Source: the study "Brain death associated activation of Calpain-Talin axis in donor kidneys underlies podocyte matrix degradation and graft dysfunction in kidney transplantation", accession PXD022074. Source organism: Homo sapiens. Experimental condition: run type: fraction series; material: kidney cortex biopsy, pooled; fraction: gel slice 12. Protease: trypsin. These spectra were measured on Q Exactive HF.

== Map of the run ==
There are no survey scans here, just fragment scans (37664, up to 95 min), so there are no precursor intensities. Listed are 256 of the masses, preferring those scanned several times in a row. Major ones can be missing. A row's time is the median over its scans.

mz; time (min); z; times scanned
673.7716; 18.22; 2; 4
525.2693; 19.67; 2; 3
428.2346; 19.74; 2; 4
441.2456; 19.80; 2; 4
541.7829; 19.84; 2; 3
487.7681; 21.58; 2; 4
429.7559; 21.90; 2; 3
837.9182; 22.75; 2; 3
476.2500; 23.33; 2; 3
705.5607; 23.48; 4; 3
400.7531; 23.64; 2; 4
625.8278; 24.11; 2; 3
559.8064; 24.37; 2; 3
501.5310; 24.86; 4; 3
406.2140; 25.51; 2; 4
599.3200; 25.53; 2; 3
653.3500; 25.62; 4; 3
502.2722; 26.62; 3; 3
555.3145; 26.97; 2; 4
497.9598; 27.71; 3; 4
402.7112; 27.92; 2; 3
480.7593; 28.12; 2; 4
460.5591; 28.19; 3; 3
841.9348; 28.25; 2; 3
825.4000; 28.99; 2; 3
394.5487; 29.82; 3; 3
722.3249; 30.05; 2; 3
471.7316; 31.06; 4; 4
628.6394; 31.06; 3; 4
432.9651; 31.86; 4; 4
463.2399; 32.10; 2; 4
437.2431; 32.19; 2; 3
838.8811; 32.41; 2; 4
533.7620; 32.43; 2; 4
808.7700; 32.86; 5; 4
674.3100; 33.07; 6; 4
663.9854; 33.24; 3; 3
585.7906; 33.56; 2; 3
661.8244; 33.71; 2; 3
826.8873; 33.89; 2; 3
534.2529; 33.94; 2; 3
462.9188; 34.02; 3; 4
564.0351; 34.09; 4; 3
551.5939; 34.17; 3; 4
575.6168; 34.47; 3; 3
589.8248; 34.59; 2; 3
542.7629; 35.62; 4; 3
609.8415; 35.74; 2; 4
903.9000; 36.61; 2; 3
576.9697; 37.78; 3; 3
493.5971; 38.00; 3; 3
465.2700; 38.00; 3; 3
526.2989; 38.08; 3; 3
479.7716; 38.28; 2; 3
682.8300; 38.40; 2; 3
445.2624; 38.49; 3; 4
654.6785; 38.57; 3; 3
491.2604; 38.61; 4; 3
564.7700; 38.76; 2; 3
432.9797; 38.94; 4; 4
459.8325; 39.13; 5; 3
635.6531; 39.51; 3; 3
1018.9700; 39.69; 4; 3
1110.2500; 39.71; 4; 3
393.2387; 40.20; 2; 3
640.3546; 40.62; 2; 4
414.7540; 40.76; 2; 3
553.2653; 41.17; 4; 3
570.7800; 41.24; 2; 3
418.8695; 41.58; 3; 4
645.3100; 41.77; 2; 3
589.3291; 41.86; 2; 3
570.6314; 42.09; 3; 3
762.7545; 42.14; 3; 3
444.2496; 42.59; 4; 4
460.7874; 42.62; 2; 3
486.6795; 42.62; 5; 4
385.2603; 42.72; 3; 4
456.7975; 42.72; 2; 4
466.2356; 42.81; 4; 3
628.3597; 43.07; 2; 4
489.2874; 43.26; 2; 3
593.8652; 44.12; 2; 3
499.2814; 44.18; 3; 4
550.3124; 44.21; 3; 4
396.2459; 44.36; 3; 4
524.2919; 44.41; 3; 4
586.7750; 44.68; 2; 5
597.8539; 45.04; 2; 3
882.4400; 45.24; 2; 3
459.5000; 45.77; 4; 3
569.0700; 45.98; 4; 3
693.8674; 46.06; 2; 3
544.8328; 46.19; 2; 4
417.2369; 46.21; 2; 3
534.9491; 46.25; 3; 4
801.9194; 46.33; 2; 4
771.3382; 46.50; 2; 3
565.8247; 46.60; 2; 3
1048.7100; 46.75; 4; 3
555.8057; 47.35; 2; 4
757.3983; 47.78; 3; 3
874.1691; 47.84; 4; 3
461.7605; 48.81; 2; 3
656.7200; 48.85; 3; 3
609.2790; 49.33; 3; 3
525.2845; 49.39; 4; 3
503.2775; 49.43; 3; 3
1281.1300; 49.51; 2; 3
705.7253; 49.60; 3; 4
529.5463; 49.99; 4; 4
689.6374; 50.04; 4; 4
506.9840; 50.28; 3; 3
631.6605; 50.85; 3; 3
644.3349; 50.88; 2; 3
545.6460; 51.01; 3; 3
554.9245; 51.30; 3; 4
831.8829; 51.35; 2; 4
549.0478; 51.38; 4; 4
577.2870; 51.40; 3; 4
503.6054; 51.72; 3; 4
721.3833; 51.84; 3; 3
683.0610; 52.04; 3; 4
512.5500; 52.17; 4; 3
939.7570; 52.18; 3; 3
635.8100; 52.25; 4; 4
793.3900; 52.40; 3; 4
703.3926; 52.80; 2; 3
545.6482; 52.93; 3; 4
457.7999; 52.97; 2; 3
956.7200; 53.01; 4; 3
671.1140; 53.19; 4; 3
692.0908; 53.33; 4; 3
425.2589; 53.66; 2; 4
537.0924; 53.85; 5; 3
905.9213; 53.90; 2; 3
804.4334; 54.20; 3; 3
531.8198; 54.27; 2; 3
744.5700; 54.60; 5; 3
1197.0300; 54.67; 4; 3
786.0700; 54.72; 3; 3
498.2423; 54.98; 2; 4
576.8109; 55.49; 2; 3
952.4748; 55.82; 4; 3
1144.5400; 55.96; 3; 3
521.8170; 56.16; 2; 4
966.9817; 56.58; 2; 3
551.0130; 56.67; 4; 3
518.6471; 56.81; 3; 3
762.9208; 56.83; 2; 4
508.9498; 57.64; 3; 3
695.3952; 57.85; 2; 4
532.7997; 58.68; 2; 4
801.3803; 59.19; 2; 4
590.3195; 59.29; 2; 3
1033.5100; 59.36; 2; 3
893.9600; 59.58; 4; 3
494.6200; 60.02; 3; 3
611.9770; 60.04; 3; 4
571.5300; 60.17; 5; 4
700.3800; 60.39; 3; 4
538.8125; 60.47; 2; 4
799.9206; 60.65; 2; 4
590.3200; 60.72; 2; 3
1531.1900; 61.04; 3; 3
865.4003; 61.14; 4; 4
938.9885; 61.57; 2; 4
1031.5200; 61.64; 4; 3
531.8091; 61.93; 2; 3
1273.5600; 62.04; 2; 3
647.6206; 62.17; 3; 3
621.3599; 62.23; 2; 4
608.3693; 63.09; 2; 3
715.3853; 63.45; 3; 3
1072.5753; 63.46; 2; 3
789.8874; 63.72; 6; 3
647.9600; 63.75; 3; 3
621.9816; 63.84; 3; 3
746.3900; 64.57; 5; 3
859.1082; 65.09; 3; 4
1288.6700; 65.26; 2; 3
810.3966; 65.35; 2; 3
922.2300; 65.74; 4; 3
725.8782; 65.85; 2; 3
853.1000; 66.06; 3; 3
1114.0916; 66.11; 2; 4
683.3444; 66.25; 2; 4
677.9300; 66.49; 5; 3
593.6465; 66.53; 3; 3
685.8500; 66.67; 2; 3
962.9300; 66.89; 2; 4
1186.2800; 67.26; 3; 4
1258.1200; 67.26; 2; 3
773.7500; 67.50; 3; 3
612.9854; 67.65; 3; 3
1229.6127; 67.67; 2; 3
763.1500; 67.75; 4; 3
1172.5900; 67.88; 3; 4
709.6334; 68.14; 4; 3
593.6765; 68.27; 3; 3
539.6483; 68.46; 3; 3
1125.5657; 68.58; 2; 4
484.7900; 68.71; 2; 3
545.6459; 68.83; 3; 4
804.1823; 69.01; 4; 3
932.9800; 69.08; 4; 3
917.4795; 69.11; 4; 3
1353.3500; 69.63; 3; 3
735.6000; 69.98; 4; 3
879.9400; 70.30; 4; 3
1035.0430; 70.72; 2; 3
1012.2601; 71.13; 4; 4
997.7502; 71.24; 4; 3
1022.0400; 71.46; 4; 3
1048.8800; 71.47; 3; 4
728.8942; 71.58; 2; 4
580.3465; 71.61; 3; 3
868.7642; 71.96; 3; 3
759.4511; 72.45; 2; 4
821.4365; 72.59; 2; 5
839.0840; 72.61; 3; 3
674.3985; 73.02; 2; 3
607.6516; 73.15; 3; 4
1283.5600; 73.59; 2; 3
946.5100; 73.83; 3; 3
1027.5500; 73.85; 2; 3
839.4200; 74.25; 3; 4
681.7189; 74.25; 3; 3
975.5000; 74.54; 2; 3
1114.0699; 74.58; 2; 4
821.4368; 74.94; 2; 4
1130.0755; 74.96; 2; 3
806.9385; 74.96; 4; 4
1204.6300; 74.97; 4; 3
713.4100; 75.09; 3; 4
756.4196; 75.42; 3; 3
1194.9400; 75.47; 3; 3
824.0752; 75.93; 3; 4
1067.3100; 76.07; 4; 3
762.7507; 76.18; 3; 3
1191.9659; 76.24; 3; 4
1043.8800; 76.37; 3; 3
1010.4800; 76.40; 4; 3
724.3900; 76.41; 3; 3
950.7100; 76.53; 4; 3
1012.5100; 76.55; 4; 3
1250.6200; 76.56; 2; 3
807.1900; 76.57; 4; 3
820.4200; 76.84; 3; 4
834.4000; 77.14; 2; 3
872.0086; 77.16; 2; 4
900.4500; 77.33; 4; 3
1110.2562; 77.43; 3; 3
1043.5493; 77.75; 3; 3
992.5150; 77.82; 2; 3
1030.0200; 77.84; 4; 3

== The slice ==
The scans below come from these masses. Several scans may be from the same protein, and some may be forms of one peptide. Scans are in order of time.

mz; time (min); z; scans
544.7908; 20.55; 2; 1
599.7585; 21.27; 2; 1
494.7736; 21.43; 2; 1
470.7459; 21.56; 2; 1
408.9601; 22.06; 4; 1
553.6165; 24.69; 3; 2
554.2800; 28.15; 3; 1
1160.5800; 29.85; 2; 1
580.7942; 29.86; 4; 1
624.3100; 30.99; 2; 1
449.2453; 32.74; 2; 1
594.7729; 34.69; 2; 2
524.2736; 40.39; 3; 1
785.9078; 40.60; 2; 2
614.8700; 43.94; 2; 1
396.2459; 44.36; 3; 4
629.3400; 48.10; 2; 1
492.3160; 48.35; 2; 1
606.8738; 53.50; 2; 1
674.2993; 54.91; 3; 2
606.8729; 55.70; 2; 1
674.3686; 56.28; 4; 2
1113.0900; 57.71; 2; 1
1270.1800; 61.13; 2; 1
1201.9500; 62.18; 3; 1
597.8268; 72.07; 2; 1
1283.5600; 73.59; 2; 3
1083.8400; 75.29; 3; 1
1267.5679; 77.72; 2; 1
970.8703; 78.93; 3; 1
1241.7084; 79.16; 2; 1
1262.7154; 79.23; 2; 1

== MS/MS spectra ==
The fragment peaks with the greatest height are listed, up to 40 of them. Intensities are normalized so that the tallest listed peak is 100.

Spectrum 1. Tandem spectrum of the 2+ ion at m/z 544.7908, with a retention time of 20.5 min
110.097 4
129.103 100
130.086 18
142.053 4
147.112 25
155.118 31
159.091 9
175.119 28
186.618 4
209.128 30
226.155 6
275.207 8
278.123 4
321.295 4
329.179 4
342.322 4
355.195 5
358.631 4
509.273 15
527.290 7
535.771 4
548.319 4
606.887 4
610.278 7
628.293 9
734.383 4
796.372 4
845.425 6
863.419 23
Possible identities:
- (+26)-AKEEGSWKK: 85%
- another sequence or form: 15%
Protein: Sodium/potassium-transporting ATPase subunit beta-1 (ATP1B1, P05026)
Interpreted peaks: y(1)-H2O (129.103) | y(1)-NH3 (130.086) | y(1) (147.112) | imm. W (159.091) | b(2)-NH3 (209.128) | b(2) (226.155) | y(2) (275.207) | b(3) (355.195) | y(4) (548.319) | b(6)-H2O (610.278) | b(6) (628.293) | y(6) (734.383) | y(7) (863.419)

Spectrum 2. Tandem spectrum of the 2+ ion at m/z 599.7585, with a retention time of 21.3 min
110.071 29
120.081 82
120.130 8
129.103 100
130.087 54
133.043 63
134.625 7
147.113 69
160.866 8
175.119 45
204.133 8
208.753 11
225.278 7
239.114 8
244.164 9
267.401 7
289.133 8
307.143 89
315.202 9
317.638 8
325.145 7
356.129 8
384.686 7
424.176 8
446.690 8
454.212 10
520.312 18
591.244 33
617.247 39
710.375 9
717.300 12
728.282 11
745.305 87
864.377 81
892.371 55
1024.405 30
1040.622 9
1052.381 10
Possible identities:
- NGRC(cam)EQFC(cam)K: 95%
Protein: Coagulation factor IX (F9, P00740)
Interpreted peaks: imm. F (120.081) | y(1)-H2O (129.103) | y(1)-NH3 (130.087) | imm. C(cam) (133.043) | y(1) (147.113) | y(2)-H2O (289.133) | y(2) (307.143) | b(7)(2+) (446.690) | y(3) (454.212) | prec-NH3(2+) (591.244) | b(5) (617.247) | b(6)-NH3 (728.282) | b(6) (745.305) | a(7) (864.377) | b(7) (892.371)

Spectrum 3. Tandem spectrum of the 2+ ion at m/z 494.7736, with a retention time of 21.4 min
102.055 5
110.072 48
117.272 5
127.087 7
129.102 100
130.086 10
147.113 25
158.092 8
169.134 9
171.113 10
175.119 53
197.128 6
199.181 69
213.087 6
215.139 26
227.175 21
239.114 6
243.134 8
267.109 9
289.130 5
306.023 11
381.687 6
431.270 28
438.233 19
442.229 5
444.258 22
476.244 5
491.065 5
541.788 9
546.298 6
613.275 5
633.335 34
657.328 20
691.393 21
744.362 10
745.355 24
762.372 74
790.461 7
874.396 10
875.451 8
Possible identities:
- LLESDKQR: 99%
Protein: Syntaxin-binding protein 4 (STXBP4, Q6ZWJ1)
Interpreted peaks: imm. E (102.055) | y(1)-NH3 (158.092) | y(1) (175.119) | a(2) (199.181) | internal-LE-CO (215.139) | b(2) (227.175) | internal-LE (243.134) | y(6)(2+) (381.687) | y(3) (431.270) | y(7)(2+) (438.233) | y(4) (546.298) | y(5) (633.335) | y(6)-H2O (744.362) | y(6)-NH3 (745.355) | y(6) (762.372) | y(7) (875.451)

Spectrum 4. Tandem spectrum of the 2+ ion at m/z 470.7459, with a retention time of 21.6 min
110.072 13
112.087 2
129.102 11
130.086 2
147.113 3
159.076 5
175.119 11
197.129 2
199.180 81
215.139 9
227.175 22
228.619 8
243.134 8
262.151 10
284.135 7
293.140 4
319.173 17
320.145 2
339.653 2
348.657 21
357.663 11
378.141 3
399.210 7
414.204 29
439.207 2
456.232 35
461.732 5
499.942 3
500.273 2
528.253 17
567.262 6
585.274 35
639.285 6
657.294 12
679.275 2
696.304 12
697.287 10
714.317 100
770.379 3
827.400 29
Possible identities:
- ILEDAHSR: 99%
Protein: Unconventional myosin-Vb (MYO5B, Q9ULV0)
Interpreted peaks: imm. H (110.072) | imm. R-NH3 (112.087) | y(1) (175.119) | a(2) (199.180) | internal-LE-CO (215.139) | b(2) (227.175) | internal-LE (243.134) | y(2) (262.151) | y(5)-H2O(2+) (284.135) | y(5)(2+) (293.140) | y(6)-H2O(2+) (348.657) | y(6)(2+) (357.663) | y(3) (399.210) | y(7)(2+) (414.204) | y(5)-H2O (567.262) | y(5) (585.274) | y(6)-H2O (696.304) | y(6)-NH3 (697.287) | y(6) (714.317) | y(7) (827.400)

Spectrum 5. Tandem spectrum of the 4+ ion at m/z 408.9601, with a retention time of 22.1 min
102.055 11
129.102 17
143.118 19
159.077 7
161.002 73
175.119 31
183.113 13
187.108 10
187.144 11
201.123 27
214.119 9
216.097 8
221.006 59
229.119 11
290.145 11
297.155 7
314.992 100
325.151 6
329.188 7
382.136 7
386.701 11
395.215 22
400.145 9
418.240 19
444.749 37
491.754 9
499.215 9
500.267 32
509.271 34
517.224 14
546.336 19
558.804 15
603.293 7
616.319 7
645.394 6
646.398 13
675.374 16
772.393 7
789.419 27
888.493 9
Possible identities:
- VGGTSDVEVNEKKDR: 99%
Protein: 60 kDa heat shock protein, mitochondrial (HSPD1, P10809)
Interpreted peaks: imm. E (102.055) | a(2) (129.102) | internal-GT (159.077) | y(1) (175.119) | internal-VE-CO (201.123) | b(3) (214.119) | internal-GGT (216.097) | internal-VE (229.119) | y(2) (290.145) | b(4)-H2O (297.155) | y(5)-H2O(2+) (329.188) | y(6)-NH3(2+) (386.701) | y(6)(2+) (395.215) | y(3) (418.240) | y(7)(2+) (444.749) | b(6)-H2O (499.215) | y(8)-H2O(2+) (500.267) | y(8)(2+) (509.271) | b(6) (517.224) | y(4) (546.336) | y(9)(2+) (558.804) | y(10)(2+) (616.319) | y(5) (675.374) | y(6)-NH3 (772.393) | y(6) (789.419) | y(7) (888.493)

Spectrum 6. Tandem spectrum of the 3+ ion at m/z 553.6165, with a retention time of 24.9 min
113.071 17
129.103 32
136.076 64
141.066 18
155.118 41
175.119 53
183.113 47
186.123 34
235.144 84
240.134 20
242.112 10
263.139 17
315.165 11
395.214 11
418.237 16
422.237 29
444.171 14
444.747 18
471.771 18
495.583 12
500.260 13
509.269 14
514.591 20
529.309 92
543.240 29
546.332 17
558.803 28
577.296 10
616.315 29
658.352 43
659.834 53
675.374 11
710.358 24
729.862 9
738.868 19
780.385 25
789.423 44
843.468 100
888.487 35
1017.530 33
Against scan 5, the neutral mass is about 26.02 Da heavier. Recurring here: scan 5's y(5), y(6), y(6)(2+), y(7), y(7)(2+), y(8)(2+), y(9)(2+) and y(10)(2+). Moved by the same mass: that scan's b(3) to 240.134, b(6) to 543.240.
Possible identities:
- (+26)-VGGTSDVEVNEKKDR: 65%
- another sequence or form: 35%
Protein: 60 kDa heat shock protein, mitochondrial (HSPD1, P10809), if the peptide is right
Interpreted peaks: a(2) (155.118) | y(1) (175.119) | b(2) (183.113) | b(3) (240.134) | y(6)(2+) (395.214) | y(3) (418.237) | y(7)(2+) (444.747) | y(8)-H2O(2+) (500.260) | y(8)(2+) (509.269) | y(4)-NH3 (529.309) | b(6) (543.240) | y(4) (546.332) | y(9)(2+) (558.803) | y(10)(2+) (616.315) | y(5)-NH3 (658.352) | y(11)(2+) (659.834) | y(5) (675.374) | y(12)(2+) (710.358) | y(13)-H2O(2+) (729.862) | y(13)(2+) (738.868) | y(6) (789.423) | y(7) (888.487) | y(8) (1017.530)

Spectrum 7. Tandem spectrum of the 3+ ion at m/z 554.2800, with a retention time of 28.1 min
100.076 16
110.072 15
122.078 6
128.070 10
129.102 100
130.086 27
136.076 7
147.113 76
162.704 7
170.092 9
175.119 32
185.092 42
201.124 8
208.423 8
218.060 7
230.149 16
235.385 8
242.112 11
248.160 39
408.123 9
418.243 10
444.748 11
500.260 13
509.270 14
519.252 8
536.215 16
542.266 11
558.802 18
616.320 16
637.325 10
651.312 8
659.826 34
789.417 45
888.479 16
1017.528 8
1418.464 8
Compared with scan 5, this peptide measures about 28.01 Da heavier. Recurring here: scan 5's y(1), y(3), y(6), y(7), y(7)(2+), y(8)(2+), y(9)(2+) and y(10)(2+).
Possible identities:
- (fo)-VGGTSDVEVNEKKDR: 85%
- another sequence or form: 15%
Protein: 60 kDa heat shock protein, mitochondrial (HSPD1, P10809)
Interpreted peaks: a(1) (100.076) | b(1) (128.070) | y(1) (175.119) | b(2) (185.092) | b(3) (242.112) | y(3) (418.243) | y(7)(2+) (444.748) | y(8)-H2O(2+) (500.260) | y(8)(2+) (509.270) | y(9)(2+) (558.802) | y(10)(2+) (616.320) | y(11)-NH3(2+) (651.312) | y(11)(2+) (659.826) | y(6) (789.417) | y(7) (888.479) | y(8) (1017.528)

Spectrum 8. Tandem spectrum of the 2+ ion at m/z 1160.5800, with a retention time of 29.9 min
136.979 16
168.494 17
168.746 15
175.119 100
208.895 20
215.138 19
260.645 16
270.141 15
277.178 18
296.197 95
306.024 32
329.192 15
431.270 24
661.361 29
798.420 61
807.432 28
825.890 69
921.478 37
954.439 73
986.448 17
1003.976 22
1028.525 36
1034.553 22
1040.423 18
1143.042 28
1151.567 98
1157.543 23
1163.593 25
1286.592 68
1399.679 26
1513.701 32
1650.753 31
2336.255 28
Possible identities:
- ITVVAGEHNIEETEHTEQKR: 99%
Protein: Coagulation factor IX (F9, P00740)
Interpreted peaks: y(1) (175.119) | b(2) (215.138) | b(3)-H2O (296.197) | y(3) (431.270) | y(5) (661.361) | y(6) (798.420) | b(8) (807.432) | y(13)(2+) (825.890) | b(9) (921.478) | y(16)(2+) (954.439) | y(17)(2+) (1003.976) | y(8) (1028.525) | b(10) (1034.553) | prec-H2O(2+) (1151.567) | y(9) (1157.543) | b(11) (1163.593) | y(10) (1286.592) | y(11) (1399.679) | y(12) (1513.701) | y(13) (1650.753)

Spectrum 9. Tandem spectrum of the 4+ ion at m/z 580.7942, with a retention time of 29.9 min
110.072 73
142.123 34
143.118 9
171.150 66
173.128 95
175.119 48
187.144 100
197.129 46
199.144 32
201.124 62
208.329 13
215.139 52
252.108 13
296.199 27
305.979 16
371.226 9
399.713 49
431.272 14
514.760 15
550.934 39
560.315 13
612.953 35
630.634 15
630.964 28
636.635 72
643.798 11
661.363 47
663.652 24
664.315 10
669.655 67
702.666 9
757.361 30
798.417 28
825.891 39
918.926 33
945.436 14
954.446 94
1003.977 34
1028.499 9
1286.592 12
Same neutral mass as scan 8, at another charge and at about the same time. The peaks in common include scan 8's y(1), y(3), y(5), y(6), y(10), y(13)(2+), y(16)(2+) and y(17)(2+).
Possible identities:
- ITVVAGEHNIEETEHTEQKR: 99%
Protein: Coagulation factor IX (F9, P00740)
Interpreted peaks: imm. H (110.072) | internal-VV-CO (171.150) | internal-TV-CO (173.128) | y(1) (175.119) | a(2) (187.144) | b(2)-H2O (197.129) | internal-VV (199.144) | internal-TV (201.124) | b(2) (215.139) | internal-HN (252.108) | b(3)-H2O (296.199) | internal-TVVA (371.226) | y(6)(2+) (399.713) | y(3) (431.272) | y(8)(2+) (514.760) | y(13)(3+) (550.934) | y(4) (560.315) | y(15)(3+) (612.953) | b(17)(3+) (630.634) | b(17)(3+) isotope (630.964) | y(16)(3+) (636.635) | y(10)(2+) (643.798) | y(5) (661.363) | y(17)(3+) (669.655) | y(18)(3+) (702.666) | y(12)(2+) (757.361) | y(6) (798.417) | y(13)(2+) (825.891) | y(15)(2+) (918.926) | b(17)(2+) (945.436) | y(16)(2+) (954.446) | y(17)(2+) (1003.977) | y(8) (1028.499) | y(10) (1286.592)

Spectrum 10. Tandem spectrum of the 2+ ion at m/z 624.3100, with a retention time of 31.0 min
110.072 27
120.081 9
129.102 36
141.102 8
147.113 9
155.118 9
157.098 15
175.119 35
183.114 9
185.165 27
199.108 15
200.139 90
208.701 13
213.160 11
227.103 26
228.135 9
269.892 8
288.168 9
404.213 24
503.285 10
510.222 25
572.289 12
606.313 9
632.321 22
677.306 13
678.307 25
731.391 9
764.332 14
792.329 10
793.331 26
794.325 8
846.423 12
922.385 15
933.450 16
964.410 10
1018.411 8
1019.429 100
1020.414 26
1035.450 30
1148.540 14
Possible identities:
- VGGTSDVEVNE(me)K: 85%
- another sequence or form: 15%
Protein: 60 kDa heat shock protein, mitochondrial (HSPD1, P10809)
Interpreted peaks: a(2) (129.102) | y(1) (147.113) | b(2) (157.098) | y(3) (404.213) | y(4) (503.285) | y(5) (632.321) | y(6) (731.391) | y(7) (846.423) | y(8) (933.450) | y(11) (1148.540)

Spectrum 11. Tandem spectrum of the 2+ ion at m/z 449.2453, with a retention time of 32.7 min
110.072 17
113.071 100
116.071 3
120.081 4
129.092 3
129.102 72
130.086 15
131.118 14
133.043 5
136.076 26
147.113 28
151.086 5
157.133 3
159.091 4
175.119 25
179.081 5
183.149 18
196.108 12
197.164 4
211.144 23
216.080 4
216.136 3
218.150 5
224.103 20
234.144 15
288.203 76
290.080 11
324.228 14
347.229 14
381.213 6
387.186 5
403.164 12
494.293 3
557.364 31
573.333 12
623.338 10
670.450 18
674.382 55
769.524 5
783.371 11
Possible identities: no peptide assigned

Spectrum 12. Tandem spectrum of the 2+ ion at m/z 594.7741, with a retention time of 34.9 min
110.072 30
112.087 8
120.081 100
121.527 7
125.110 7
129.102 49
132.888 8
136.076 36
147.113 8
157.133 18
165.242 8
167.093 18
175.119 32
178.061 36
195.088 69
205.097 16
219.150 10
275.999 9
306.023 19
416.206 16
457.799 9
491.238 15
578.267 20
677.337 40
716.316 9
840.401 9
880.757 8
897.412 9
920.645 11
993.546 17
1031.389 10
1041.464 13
Possible identities:
- FGSGYVSGW(ox)GR: 70%
- another sequence or form: 30%
Protein: Coagulation factor IX (F9, P00740), if the peptide is right
Interpreted peaks: imm. R-NH3 (112.087) | imm. F (120.081) | imm. Y (136.076) | y(1) (175.119) | b(2) (205.097) | y(3)-H2O (416.206) | y(4) (491.238) | y(5) (578.267) | y(6) (677.337) | y(7) (840.401) | y(8) (897.412) | y(10) (1041.464)

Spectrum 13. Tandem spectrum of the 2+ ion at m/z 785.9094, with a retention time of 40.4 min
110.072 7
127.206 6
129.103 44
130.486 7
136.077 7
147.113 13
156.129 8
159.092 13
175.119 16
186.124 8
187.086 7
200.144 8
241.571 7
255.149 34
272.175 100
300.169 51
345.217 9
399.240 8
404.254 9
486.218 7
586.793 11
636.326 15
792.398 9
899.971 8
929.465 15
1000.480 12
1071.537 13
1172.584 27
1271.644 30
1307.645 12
Possible identities:
- WIVTAAHC(cam)VETGVK: 99%
Protein: Coagulation factor IX (F9, P00740)
Interpreted peaks: imm. H (110.072) | y(1)-H2O (129.103) | y(1) (147.113) | imm. W (159.092) | a(2) (272.175) | b(2) (300.169) | b(3) (399.240) | y(4) (404.254) | y(11)(2+) (586.793) | y(12)(2+) (636.326) | y(7) (792.398) | y(8) (929.465) | y(9) (1000.480) | y(10) (1071.537) | y(11) (1172.584) | y(12) (1271.644) | b(12)-H2O (1307.645)

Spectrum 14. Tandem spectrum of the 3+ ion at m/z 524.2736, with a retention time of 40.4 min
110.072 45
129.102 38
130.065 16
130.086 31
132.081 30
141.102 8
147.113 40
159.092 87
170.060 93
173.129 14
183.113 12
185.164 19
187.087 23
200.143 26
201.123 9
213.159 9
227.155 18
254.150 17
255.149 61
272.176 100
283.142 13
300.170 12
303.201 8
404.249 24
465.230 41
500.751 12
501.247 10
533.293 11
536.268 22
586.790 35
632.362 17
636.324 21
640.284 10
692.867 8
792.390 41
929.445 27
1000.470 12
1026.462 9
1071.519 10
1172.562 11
The same neutral mass as scan 13, at another charge and at about the same time. Shared peaks include that scan's y(1), y(4), y(7), y(8), y(10), y(11), y(11)(2+) and y(12)(2+).
Possible identities:
- WIVTAAHC(cam)VETGVK: 99%
Protein: Coagulation factor IX (F9, P00740)
Interpreted peaks: imm. H (110.072) | y(1)-H2O (129.102) | y(1)-NH3 (130.086) | y(1) (147.113) | imm. W (159.092) | internal-VT-CO (173.129) | internal-VT-H2O (183.113) | internal-IV-CO (185.164) | internal-VT (201.123) | internal-IV (213.159) | a(2) (272.176) | b(2) (300.170) | y(3) (303.201) | y(4) (404.249) | y(8)(2+) (465.230) | y(9)(2+) (500.751) | y(5) (533.293) | y(10)(2+) (536.268) | y(11)(2+) (586.790) | y(6) (632.362) | y(12)(2+) (636.324) | y(13)(2+) (692.867) | y(7) (792.390) | y(8) (929.445) | y(10) (1071.519) | y(11) (1172.562)

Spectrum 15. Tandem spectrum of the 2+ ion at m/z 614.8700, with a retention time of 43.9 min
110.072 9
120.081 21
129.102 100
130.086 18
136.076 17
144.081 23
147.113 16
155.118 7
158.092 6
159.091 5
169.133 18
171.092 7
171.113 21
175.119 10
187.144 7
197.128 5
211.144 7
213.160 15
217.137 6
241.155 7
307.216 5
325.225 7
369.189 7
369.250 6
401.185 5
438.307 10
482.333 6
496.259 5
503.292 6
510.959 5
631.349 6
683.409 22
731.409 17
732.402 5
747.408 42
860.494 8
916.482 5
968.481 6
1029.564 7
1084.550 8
Possible identities:
- (+26)-TLKIPAM(ox)TIAK: 40%
- another sequence or form: 60%
Protein: 60 kDa heat shock protein, mitochondrial (HSPD1, P10809), if the peptide is right
Interpreted peaks: y(1)-H2O (129.102) | y(1)-NH3 (130.086) | y(1) (147.113) | a(2) (213.160) | b(2) (241.155) | b(3) (369.250) | b(4) (482.333) | y(7)-CH4SO (683.409) | y(7) (747.408) | y(8) (860.494)

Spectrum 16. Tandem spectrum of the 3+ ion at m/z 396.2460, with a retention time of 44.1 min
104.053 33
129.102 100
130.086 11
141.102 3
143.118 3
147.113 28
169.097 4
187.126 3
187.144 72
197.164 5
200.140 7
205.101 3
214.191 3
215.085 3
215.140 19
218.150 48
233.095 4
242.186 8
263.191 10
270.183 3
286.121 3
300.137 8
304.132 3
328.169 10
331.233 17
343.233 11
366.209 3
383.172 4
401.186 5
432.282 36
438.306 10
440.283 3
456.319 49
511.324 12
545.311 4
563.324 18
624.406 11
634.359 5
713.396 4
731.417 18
Possible identities:
- TLKIPAMTIAK: 99%
Protein: 60 kDa heat shock protein, mitochondrial (HSPD1, P10809)
Interpreted peaks: imm. M (104.053) | y(1)-H2O (129.102) | y(1)-NH3 (130.086) | internal-PA-CO (141.102) | y(1) (147.113) | internal-PA (169.097) | a(2) (187.144) | y(2)-H2O (200.140) | internal-MT-CO (205.101) | internal-LK-CO (214.191) | internal-MT-H2O (215.085) | b(2) (215.140) | y(2) (218.150) | internal-MT (233.095) | internal-LK (242.186) | internal-AMT-H2O (286.121) | internal-PAM (300.137) | internal-AMT (304.132) | y(3) (331.233) | b(3) (343.233) | y(7)(2+) (366.209) | internal-PAMT (401.186) | y(4) (432.282) | b(4)-H2O (438.306) | b(4) (456.319) | y(5)-H2O (545.311) | y(5) (563.324) | b(6) (624.406) | y(6) (634.359) | y(7)-H2O (713.396) | y(7) (731.417)

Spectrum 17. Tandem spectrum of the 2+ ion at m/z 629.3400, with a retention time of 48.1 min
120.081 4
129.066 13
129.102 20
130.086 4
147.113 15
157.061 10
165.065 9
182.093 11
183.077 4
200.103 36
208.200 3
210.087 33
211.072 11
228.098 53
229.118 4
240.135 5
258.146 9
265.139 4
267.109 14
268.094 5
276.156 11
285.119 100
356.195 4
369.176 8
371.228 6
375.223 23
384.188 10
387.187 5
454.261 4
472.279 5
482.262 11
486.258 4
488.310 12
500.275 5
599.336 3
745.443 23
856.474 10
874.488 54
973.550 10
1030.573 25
Possible identities:
- (ac)-NAGVEGSLIVEK: 70%
- another sequence or form: 30%
Protein: 60 kDa heat shock protein, mitochondrial (HSPD1, P10809), if the peptide is right
Interpreted peaks: a(1) (129.066) | y(1)-H2O (129.102) | y(1)-NH3 (130.086) | y(1) (147.113) | b(1) (157.061) | a(2) (200.103) | b(2)-H2O (210.087) | b(2)-NH3 (211.072) | b(2) (228.098) | internal-VE (229.118) | y(2)-H2O (258.146) | b(3)-H2O (267.109) | b(3)-NH3 (268.094) | y(2) (276.156) | b(3) (285.119) | a(4) (356.195) | internal-GSLI (371.228) | y(3) (375.223) | b(4) (384.188) | internal-EGSL (387.187) | y(4) (488.310) | y(7) (745.443) | y(8)-H2O (856.474) | y(8) (874.488) | y(9) (973.550) | y(10) (1030.573)

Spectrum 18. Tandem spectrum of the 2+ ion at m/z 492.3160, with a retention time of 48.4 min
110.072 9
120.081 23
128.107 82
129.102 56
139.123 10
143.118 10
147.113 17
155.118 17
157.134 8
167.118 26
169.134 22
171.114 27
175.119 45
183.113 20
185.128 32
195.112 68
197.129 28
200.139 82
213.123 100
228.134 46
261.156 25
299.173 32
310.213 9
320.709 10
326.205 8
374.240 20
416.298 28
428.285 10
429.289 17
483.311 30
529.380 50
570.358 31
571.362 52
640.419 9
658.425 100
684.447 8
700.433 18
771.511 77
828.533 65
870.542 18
Possible identities:
- (ac)-IGIEIIKR: 85%
- another sequence or form: 15%
Protein: 60 kDa heat shock protein, mitochondrial (HSPD1, P10809)
Interpreted peaks: a(1) (128.107) | internal-GI-CO (143.118) | internal-GI (171.114) | y(1) (175.119) | a(2) (185.128) | b(2)-H2O (195.112) | b(2) (213.123) | y(5)-H2O(2+) (320.709) | b(3) (326.205) | y(3) (416.298) | prec-H2O(2+) (483.311) | y(4) (529.380) | y(5)-H2O (640.419) | y(5) (658.425) | y(6) (771.511) | y(7) (828.533)

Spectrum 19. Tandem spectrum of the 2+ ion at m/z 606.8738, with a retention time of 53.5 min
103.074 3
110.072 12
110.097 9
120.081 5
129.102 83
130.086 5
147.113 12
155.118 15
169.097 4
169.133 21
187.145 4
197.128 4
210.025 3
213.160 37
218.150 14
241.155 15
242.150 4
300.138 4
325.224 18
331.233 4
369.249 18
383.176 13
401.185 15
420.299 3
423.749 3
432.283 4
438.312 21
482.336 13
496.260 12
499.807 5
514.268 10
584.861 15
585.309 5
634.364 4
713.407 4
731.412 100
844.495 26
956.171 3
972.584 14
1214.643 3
Against scan 16, the neutral mass is about 26.02 Da heavier. Shared peaks include scan 16's y(1), y(2), y(3), y(4), y(6) and y(7). Shifted by that mass: scan 16's b(2) to 241.155, b(3) to 369.249, b(4) to 482.336.
Possible identities:
- (+26)-TLKIPAMTIAK: 90%
Protein: 60 kDa heat shock protein, mitochondrial (HSPD1, P10809)
Interpreted peaks: y(1)-H2O (129.102) | y(1)-NH3 (130.086) | y(1) (147.113) | internal-PA (169.097) | a(2) (213.160) | y(2) (218.150) | b(2) (241.155) | internal-PAM (300.138) | y(3) (331.233) | b(3) (369.249) | internal-PAMT (401.185) | y(4) (432.283) | b(4) (482.336) | internal-PAMTI (514.268) | internal-PAMTIA (585.309) | y(6) (634.364) | y(7)-H2O (713.407) | y(7) (731.412) | y(8) (844.495) | y(9) (972.584)

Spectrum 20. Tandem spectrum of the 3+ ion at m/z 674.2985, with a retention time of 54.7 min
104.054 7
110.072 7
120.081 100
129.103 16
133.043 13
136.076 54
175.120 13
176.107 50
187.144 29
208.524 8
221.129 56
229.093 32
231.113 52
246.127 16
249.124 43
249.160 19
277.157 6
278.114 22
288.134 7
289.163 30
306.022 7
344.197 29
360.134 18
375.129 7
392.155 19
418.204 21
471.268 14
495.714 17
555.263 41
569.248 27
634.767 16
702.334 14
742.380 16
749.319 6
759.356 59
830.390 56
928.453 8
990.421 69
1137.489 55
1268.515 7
Possible identities:
- FTIYNNMFC(cam)AGFHEGGR: 99%
Protein: Coagulation factor IX (F9, P00740)
Interpreted peaks: imm. M (104.054) | imm. H (110.072) | imm. F (120.081) | imm. C(cam) (133.043) | imm. Y (136.076) | y(1) (175.120) | a(2) (221.129) | internal-NN (229.093) | b(2)-H2O (231.113) | b(2) (249.124) | internal-IY-CO (249.160) | internal-IY (277.157) | internal-YN (278.114) | y(3) (289.163) | b(3)-H2O (344.197) | internal-NNM (360.134) | internal-YNN (392.155) | y(4) (418.204) | y(9)(2+) (495.714) | y(5) (555.263) | y(10)(2+) (569.248) | y(11)(2+) (634.767) | y(6) (702.334) | y(7) (759.356) | y(8) (830.390) | y(9) (990.421) | y(10) (1137.489)

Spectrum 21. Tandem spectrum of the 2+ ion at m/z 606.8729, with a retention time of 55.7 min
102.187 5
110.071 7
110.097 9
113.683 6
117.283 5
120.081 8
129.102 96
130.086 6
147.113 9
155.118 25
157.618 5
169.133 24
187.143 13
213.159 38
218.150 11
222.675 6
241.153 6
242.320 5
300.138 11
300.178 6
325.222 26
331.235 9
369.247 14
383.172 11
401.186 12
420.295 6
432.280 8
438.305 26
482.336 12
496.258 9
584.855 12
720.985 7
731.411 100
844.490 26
Same precursor as scan 19, but 2 min later. Recurring here: scan 19's b(3), b(4), y(1), y(2), y(3), y(4), y(7) and y(8).
Possible identities:
- (+26)-TLKIPAMTIAK: 90%
Protein: 60 kDa heat shock protein, mitochondrial (HSPD1, P10809)
Interpreted peaks: y(1)-H2O (129.102) | y(1)-NH3 (130.086) | y(1) (147.113) | a(2) (213.159) | y(2) (218.150) | b(2) (241.153) | internal-PAM (300.138) | y(3) (331.235) | b(3) (369.247) | internal-PAMT (401.186) | y(4) (432.280) | b(4) (482.336) | y(7) (731.411) | y(8) (844.490)

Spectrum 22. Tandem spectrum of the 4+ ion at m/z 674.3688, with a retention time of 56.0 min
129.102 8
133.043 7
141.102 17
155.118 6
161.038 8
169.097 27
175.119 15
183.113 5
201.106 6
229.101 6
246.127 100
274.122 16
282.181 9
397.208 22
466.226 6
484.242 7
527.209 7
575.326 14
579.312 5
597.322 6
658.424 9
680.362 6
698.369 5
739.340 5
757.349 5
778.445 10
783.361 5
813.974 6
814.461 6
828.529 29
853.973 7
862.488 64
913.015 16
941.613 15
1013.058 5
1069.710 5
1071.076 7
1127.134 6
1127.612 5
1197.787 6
Relative to scan 18, this peptide measures about 1710.83 Da heavier. Recurring here: that scan's y(1), y(5) and y(7).
Possible identities:
- C(cam)IPALDSLTPANEDQKIGIEIIKR: 99%
Protein: 60 kDa heat shock protein, mitochondrial (HSPD1, P10809)
Interpreted peaks: a(1) (133.043) | internal-PA-CO (141.102) | internal-PA (169.097) | y(1) (175.119) | a(2) (246.127) | b(2) (274.122) | internal-IPA (282.181) | internal-PALD (397.208) | internal-PALDS (484.242) | internal-PANED (527.209) | y(15)(3+) (575.326) | internal-PALDSL (597.322) | y(5) (658.424) | b(7)-H2O (739.340) | b(7) (757.349) | y(13)(2+) (778.445) | y(7) (828.529) | y(15)-NH3(2+) (853.973) | y(15)(2+) (862.488) | y(16)(2+) (913.015) | y(8) (941.613) | y(18)(2+) (1013.058) | y(9) (1069.710) | y(20)(2+) (1127.134)

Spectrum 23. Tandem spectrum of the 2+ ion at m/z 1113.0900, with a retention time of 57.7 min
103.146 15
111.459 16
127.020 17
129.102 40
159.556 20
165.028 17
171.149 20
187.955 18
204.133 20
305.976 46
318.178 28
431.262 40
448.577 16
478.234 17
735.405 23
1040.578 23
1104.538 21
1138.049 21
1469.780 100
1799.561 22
Possible identities:
- VVGGEDAKPGQFPWQVVLNGK: 90%
Protein: Coagulation factor IX (F9, P00740)
Interpreted peaks: y(1)-H2O (129.102) | a(2) (171.149) | y(2) (204.133) | y(3) (318.178) | y(4) (431.262) | y(13)(2+) (735.405) | y(9) (1040.578) | y(13) (1469.780)

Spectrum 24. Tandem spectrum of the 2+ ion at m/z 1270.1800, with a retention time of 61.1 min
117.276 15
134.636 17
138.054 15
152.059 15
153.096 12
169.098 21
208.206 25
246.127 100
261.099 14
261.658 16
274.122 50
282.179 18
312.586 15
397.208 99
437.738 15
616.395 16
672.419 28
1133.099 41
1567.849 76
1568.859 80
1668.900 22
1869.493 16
Possible identities:
- C(cam)IPALDSLTPANEDQKIGIEIIK with an M+1 precursor: 60%
- another sequence or form: 40%
Protein: 60 kDa heat shock protein, mitochondrial (HSPD1, P10809), if the peptide is right
Interpreted peaks: a(2) (246.127) | b(2) (274.122) | internal-IPA (282.179) | y(6) (672.419) | y(21)(2+) (1133.099) | y(14) (1567.849) | y(14) isotope (1568.859) | y(15) (1668.900)

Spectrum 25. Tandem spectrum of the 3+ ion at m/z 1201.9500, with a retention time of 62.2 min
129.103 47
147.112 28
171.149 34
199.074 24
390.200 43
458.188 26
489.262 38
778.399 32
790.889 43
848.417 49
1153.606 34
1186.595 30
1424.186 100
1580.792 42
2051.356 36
Possible identities:
- VVGGEDAKPGQFPWQVVLN(deam)GKVDAFC(cam)GGSIVNEK with an M+1 precursor: 50%
- VVGGEDAKPGQFPWQVVLNGKVDAFC(cam)GGSIVNEK with an M+2 precursor: 10%
- another sequence or form: 40%
Either deamidation, or the instrument picked a heavier isotope.
Protein: Coagulation factor IX (F9, P00740), if the peptide is right
Interpreted peaks for the first candidate: y(1)-H2O (129.103) | y(1) (147.112) | a(2) (171.149) | y(3) (390.200) | y(4) (489.262) | y(15)(2+) (790.889) | b(16)(2+) (848.417) | y(26)(2+) (1424.186) | y(15) (1580.792)

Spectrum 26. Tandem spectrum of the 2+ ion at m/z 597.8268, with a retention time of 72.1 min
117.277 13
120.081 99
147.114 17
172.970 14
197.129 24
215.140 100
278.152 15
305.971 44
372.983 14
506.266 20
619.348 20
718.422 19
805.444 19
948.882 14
Possible identities:
- EIFSVLDLMK: 99%
Protein: T-complex protein 11-like protein 1 (TCP11L1, Q9NUJ3)
Interpreted peaks: imm. F (120.081) | y(1) (147.114) | a(2) (215.140) | y(2) (278.152) | y(4) (506.266) | y(5) (619.348) | y(6) (718.422) | y(7) (805.444)

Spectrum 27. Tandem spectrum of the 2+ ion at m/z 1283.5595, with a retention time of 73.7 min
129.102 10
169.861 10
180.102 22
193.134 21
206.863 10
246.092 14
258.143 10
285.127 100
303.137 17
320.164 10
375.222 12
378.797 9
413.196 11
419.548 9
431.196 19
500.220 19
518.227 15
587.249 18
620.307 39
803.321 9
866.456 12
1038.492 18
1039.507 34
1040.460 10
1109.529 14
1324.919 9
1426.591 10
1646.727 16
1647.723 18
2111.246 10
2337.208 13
Possible identities:
- (ac)-IM(ox)QSSSEVGYDAMAGDFVNMVEK: 40%
- another sequence or form: 60%
Protein: 60 kDa heat shock protein, mitochondrial (HSPD1, P10809), if the peptide is right
Interpreted peaks: y(1)-H2O (129.102) | internal-NM (246.092) | y(2)-H2O (258.143) | b(2)-H2O (285.127) | b(2) (303.137) | y(3) (375.222) | b(3) (431.196) | b(4)-H2O (500.220) | b(4) (518.227) | b(5)-H2O (587.249) | y(5) (620.307) | b(7)-H2O (803.321) | y(9) (1038.492) | y(10) (1109.529) | y(15) (1646.727) | y(15) isotope (1647.723)

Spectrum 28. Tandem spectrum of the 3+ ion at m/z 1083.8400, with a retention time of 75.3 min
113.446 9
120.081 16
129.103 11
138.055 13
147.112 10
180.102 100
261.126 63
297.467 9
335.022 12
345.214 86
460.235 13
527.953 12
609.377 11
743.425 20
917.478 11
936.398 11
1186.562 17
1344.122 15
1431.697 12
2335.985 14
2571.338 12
Possible identities:
- IM(ox)QSSSEVGYDAMAGDFVN(deam)MVEKGIIDPTK: 55%
- another sequence or form: 45%
Protein: 60 kDa heat shock protein, mitochondrial (HSPD1, P10809), if the peptide is right
Interpreted peaks: imm. F (120.081) | y(1)-H2O (129.103) | y(1) (147.112) | b(2) (261.126) | y(3) (345.214) | y(4) (460.235) | y(7) (743.425) | y(22)(2+) (1186.562) | y(25)(2+) (1344.122)

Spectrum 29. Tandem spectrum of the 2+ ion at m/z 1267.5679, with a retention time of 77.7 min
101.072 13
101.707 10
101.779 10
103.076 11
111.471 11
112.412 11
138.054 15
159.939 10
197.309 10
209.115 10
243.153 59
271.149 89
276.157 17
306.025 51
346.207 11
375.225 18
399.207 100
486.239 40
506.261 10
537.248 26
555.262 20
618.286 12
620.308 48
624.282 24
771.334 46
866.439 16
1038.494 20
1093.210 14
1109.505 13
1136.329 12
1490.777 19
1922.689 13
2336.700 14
Possible identities:
- (+26)-IMQSSSEVGYDAMAGDFVNMVEK: 40%
- another sequence or form: 60%
Protein: 60 kDa heat shock protein, mitochondrial (HSPD1, P10809), if the peptide is right
Interpreted peaks: imm. Q (101.072) | a(2) (243.153) | b(2) (271.149) | y(2) (276.157) | y(3) (375.225) | b(3) (399.207) | b(4) (486.239) | y(4) (506.261) | b(5)-H2O (555.262) | y(5) (620.308) | b(7)-H2O (771.334) | y(7) (866.439) | y(9) (1038.494)

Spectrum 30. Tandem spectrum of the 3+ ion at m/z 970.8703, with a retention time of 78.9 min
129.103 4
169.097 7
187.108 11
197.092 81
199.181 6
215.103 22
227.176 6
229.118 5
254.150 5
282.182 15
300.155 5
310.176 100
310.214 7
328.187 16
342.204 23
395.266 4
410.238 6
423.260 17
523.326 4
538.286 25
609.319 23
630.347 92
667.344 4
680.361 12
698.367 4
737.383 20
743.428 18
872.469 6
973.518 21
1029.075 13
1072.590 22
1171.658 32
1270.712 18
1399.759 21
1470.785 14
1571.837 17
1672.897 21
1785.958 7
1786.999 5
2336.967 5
Possible identities:
- (ac)-TALLDAAGVASLLTTAEVVVTEIPKEEK: 80%
- another sequence or form: 20%
Protein: 60 kDa heat shock protein, mitochondrial (HSPD1, P10809), if the peptide is right
Interpreted peaks: y(1)-H2O (129.103) | a(2) (187.108) | b(2)-H2O (197.092) | internal-LL-CO (199.181) | b(2) (215.103) | internal-LL (227.176) | internal-LD (229.118) | internal-LDA (300.155) | b(3)-H2O (310.176) | b(3) (328.187) | internal-LLD (342.204) | b(4)-H2O (423.260) | b(5)-H2O (538.286) | b(6)-H2O (609.319) | y(5) (630.347) | b(7)-H2O (680.361) | b(7) (698.367) | b(8)-H2O (737.383) | y(6) (743.428) | y(7) (872.469) | y(8) (973.518) | y(19)(2+) (1029.075) | y(9) (1072.590) | y(10) (1171.658) | y(11) (1270.712) | y(12) (1399.759) | y(13) (1470.785) | y(14) (1571.837) | y(15) (1672.897) | y(16) (1785.958)

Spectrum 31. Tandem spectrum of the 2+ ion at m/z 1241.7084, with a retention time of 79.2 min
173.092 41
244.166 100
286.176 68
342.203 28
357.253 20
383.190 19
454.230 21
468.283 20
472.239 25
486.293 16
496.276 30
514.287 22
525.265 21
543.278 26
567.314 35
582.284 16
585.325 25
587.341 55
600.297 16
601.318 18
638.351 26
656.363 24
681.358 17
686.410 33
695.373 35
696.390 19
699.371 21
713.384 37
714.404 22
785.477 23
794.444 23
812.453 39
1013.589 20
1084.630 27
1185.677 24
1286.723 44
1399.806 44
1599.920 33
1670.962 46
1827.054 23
Possible identities:
- TALLDAAGVASLLTTAEVVVTEIPK: 99%
Protein: 60 kDa heat shock protein, mitochondrial (HSPD1, P10809)
Interpreted peaks: b(2) (173.092) | y(2) (244.166) | b(3) (286.176) | internal-LLD (342.203) | y(3) (357.253) | y(4)-H2O (468.283) | y(4) (486.293) | b(5)-H2O (496.276) | b(5) (514.287) | b(6)-H2O (567.314) | b(6) (585.325) | y(5) (587.341) | b(7)-H2O (638.351) | b(7) (656.363) | y(6) (686.410) | b(8)-H2O (695.373) | b(8) (713.384) | y(7) (785.477) | b(9)-H2O (794.444) | b(9) (812.453) | y(9) (1013.589) | y(10) (1084.630) | y(11) (1185.677) | y(12) (1286.723) | y(13) (1399.806) | y(15) (1599.920) | y(16) (1670.962) | y(18) (1827.054)

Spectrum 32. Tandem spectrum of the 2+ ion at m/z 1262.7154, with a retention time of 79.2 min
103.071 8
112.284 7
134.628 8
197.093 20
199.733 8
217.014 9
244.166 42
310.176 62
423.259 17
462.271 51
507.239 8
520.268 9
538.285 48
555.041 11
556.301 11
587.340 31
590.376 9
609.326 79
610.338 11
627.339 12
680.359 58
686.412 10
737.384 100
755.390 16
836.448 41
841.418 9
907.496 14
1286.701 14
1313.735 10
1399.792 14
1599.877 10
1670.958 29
Possible identities: no peptide assigned

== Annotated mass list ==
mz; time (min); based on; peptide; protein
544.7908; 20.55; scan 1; (+26)-AKEEGSWKK; ATP1B1
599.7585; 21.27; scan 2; NGRC(cam)EQFC(cam)K; F9
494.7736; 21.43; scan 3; LLESDKQR; STXBP4
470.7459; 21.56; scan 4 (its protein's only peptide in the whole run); ILEDAHSR; MYO5B (rests on one peptide)
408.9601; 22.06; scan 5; VGGTSDVEVNEKKDR; HSPD1
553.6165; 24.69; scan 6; (+26)-VGGTSDVEVNEKKDR (uncertain); HSPD1, if the peptide is right
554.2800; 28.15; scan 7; (fo)-VGGTSDVEVNEKKDR; HSPD1
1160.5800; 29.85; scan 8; ITVVAGEHNIEETEHTEQKR; F9
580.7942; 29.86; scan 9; ITVVAGEHNIEETEHTEQKR; F9
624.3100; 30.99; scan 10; VGGTSDVEVNE(me)K; HSPD1
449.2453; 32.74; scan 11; unassigned; -
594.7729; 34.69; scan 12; FGSGYVSGW(ox)GR (uncertain); F9, if the peptide is right
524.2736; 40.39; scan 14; WIVTAAHC(cam)VETGVK; F9
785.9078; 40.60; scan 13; WIVTAAHC(cam)VETGVK; F9
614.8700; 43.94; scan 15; (+26)-TLKIPAM(ox)TIAK (only a guess); HSPD1, if the peptide is right
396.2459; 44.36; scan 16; TLKIPAMTIAK; HSPD1
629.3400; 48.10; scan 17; (ac)-NAGVEGSLIVEK (uncertain); HSPD1, if the peptide is right
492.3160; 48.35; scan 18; (ac)-IGIEIIKR; HSPD1
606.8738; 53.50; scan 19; (+26)-TLKIPAMTIAK; HSPD1
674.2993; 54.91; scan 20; FTIYNNMFC(cam)AGFHEGGR; F9
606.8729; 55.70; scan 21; (+26)-TLKIPAMTIAK; HSPD1
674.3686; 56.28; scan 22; C(cam)IPALDSLTPANEDQKIGIEIIKR; HSPD1
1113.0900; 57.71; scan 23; VVGGEDAKPGQFPWQVVLNGK; F9
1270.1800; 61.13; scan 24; C(cam)IPALDSLTPANEDQKIGIEIIK with an M+1 precursor (uncertain); HSPD1, if the peptide is right
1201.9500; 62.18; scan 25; VVGGEDAKPGQFPWQVVLN(deam)GKVDAFC(cam)GGSIVNEK with an M+1 precursor (uncertain); F9, if the peptide is right
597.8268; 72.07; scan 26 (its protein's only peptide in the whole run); EIFSVLDLMK; TCP11L1 (rests on one peptide)
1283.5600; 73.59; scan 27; (ac)-IM(ox)QSSSEVGYDAMAGDFVNMVEK (only a guess); HSPD1, if the peptide is right
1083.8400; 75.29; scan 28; IM(ox)QSSSEVGYDAMAGDFVN(deam)MVEKGIIDPTK (uncertain); HSPD1, if the peptide is right
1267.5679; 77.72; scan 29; (+26)-IMQSSSEVGYDAMAGDFVNMVEK (only a guess); HSPD1, if the peptide is right
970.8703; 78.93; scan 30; (ac)-TALLDAAGVASLLTTAEVVVTEIPKEEK (uncertain); HSPD1, if the peptide is right
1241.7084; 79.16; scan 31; TALLDAAGVASLLTTAEVVVTEIPK; HSPD1
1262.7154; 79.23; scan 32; unassigned; -

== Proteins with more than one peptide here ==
- Scans 2, 8, 9, 13, 14, 20 and 23: 5 peptides of Coagulation factor IX (F9, P00740). These scans cover residues 138-146, 227-247, 261-294 and 388-404 of its 461 residues. Scans 12 and 25 may belong here too.
- Scans 5, 7, 10, 16, 18, 19, 21, 22 and 31: 6 peptides of 60 kDa heat shock protein, mitochondrial (HSPD1, P10809). These scans cover residues 406-420, 447-481 and 527-551 of its 573 residues. Scans 6, 15, 17, 24, 27, 28, 29 and 30 may belong here too.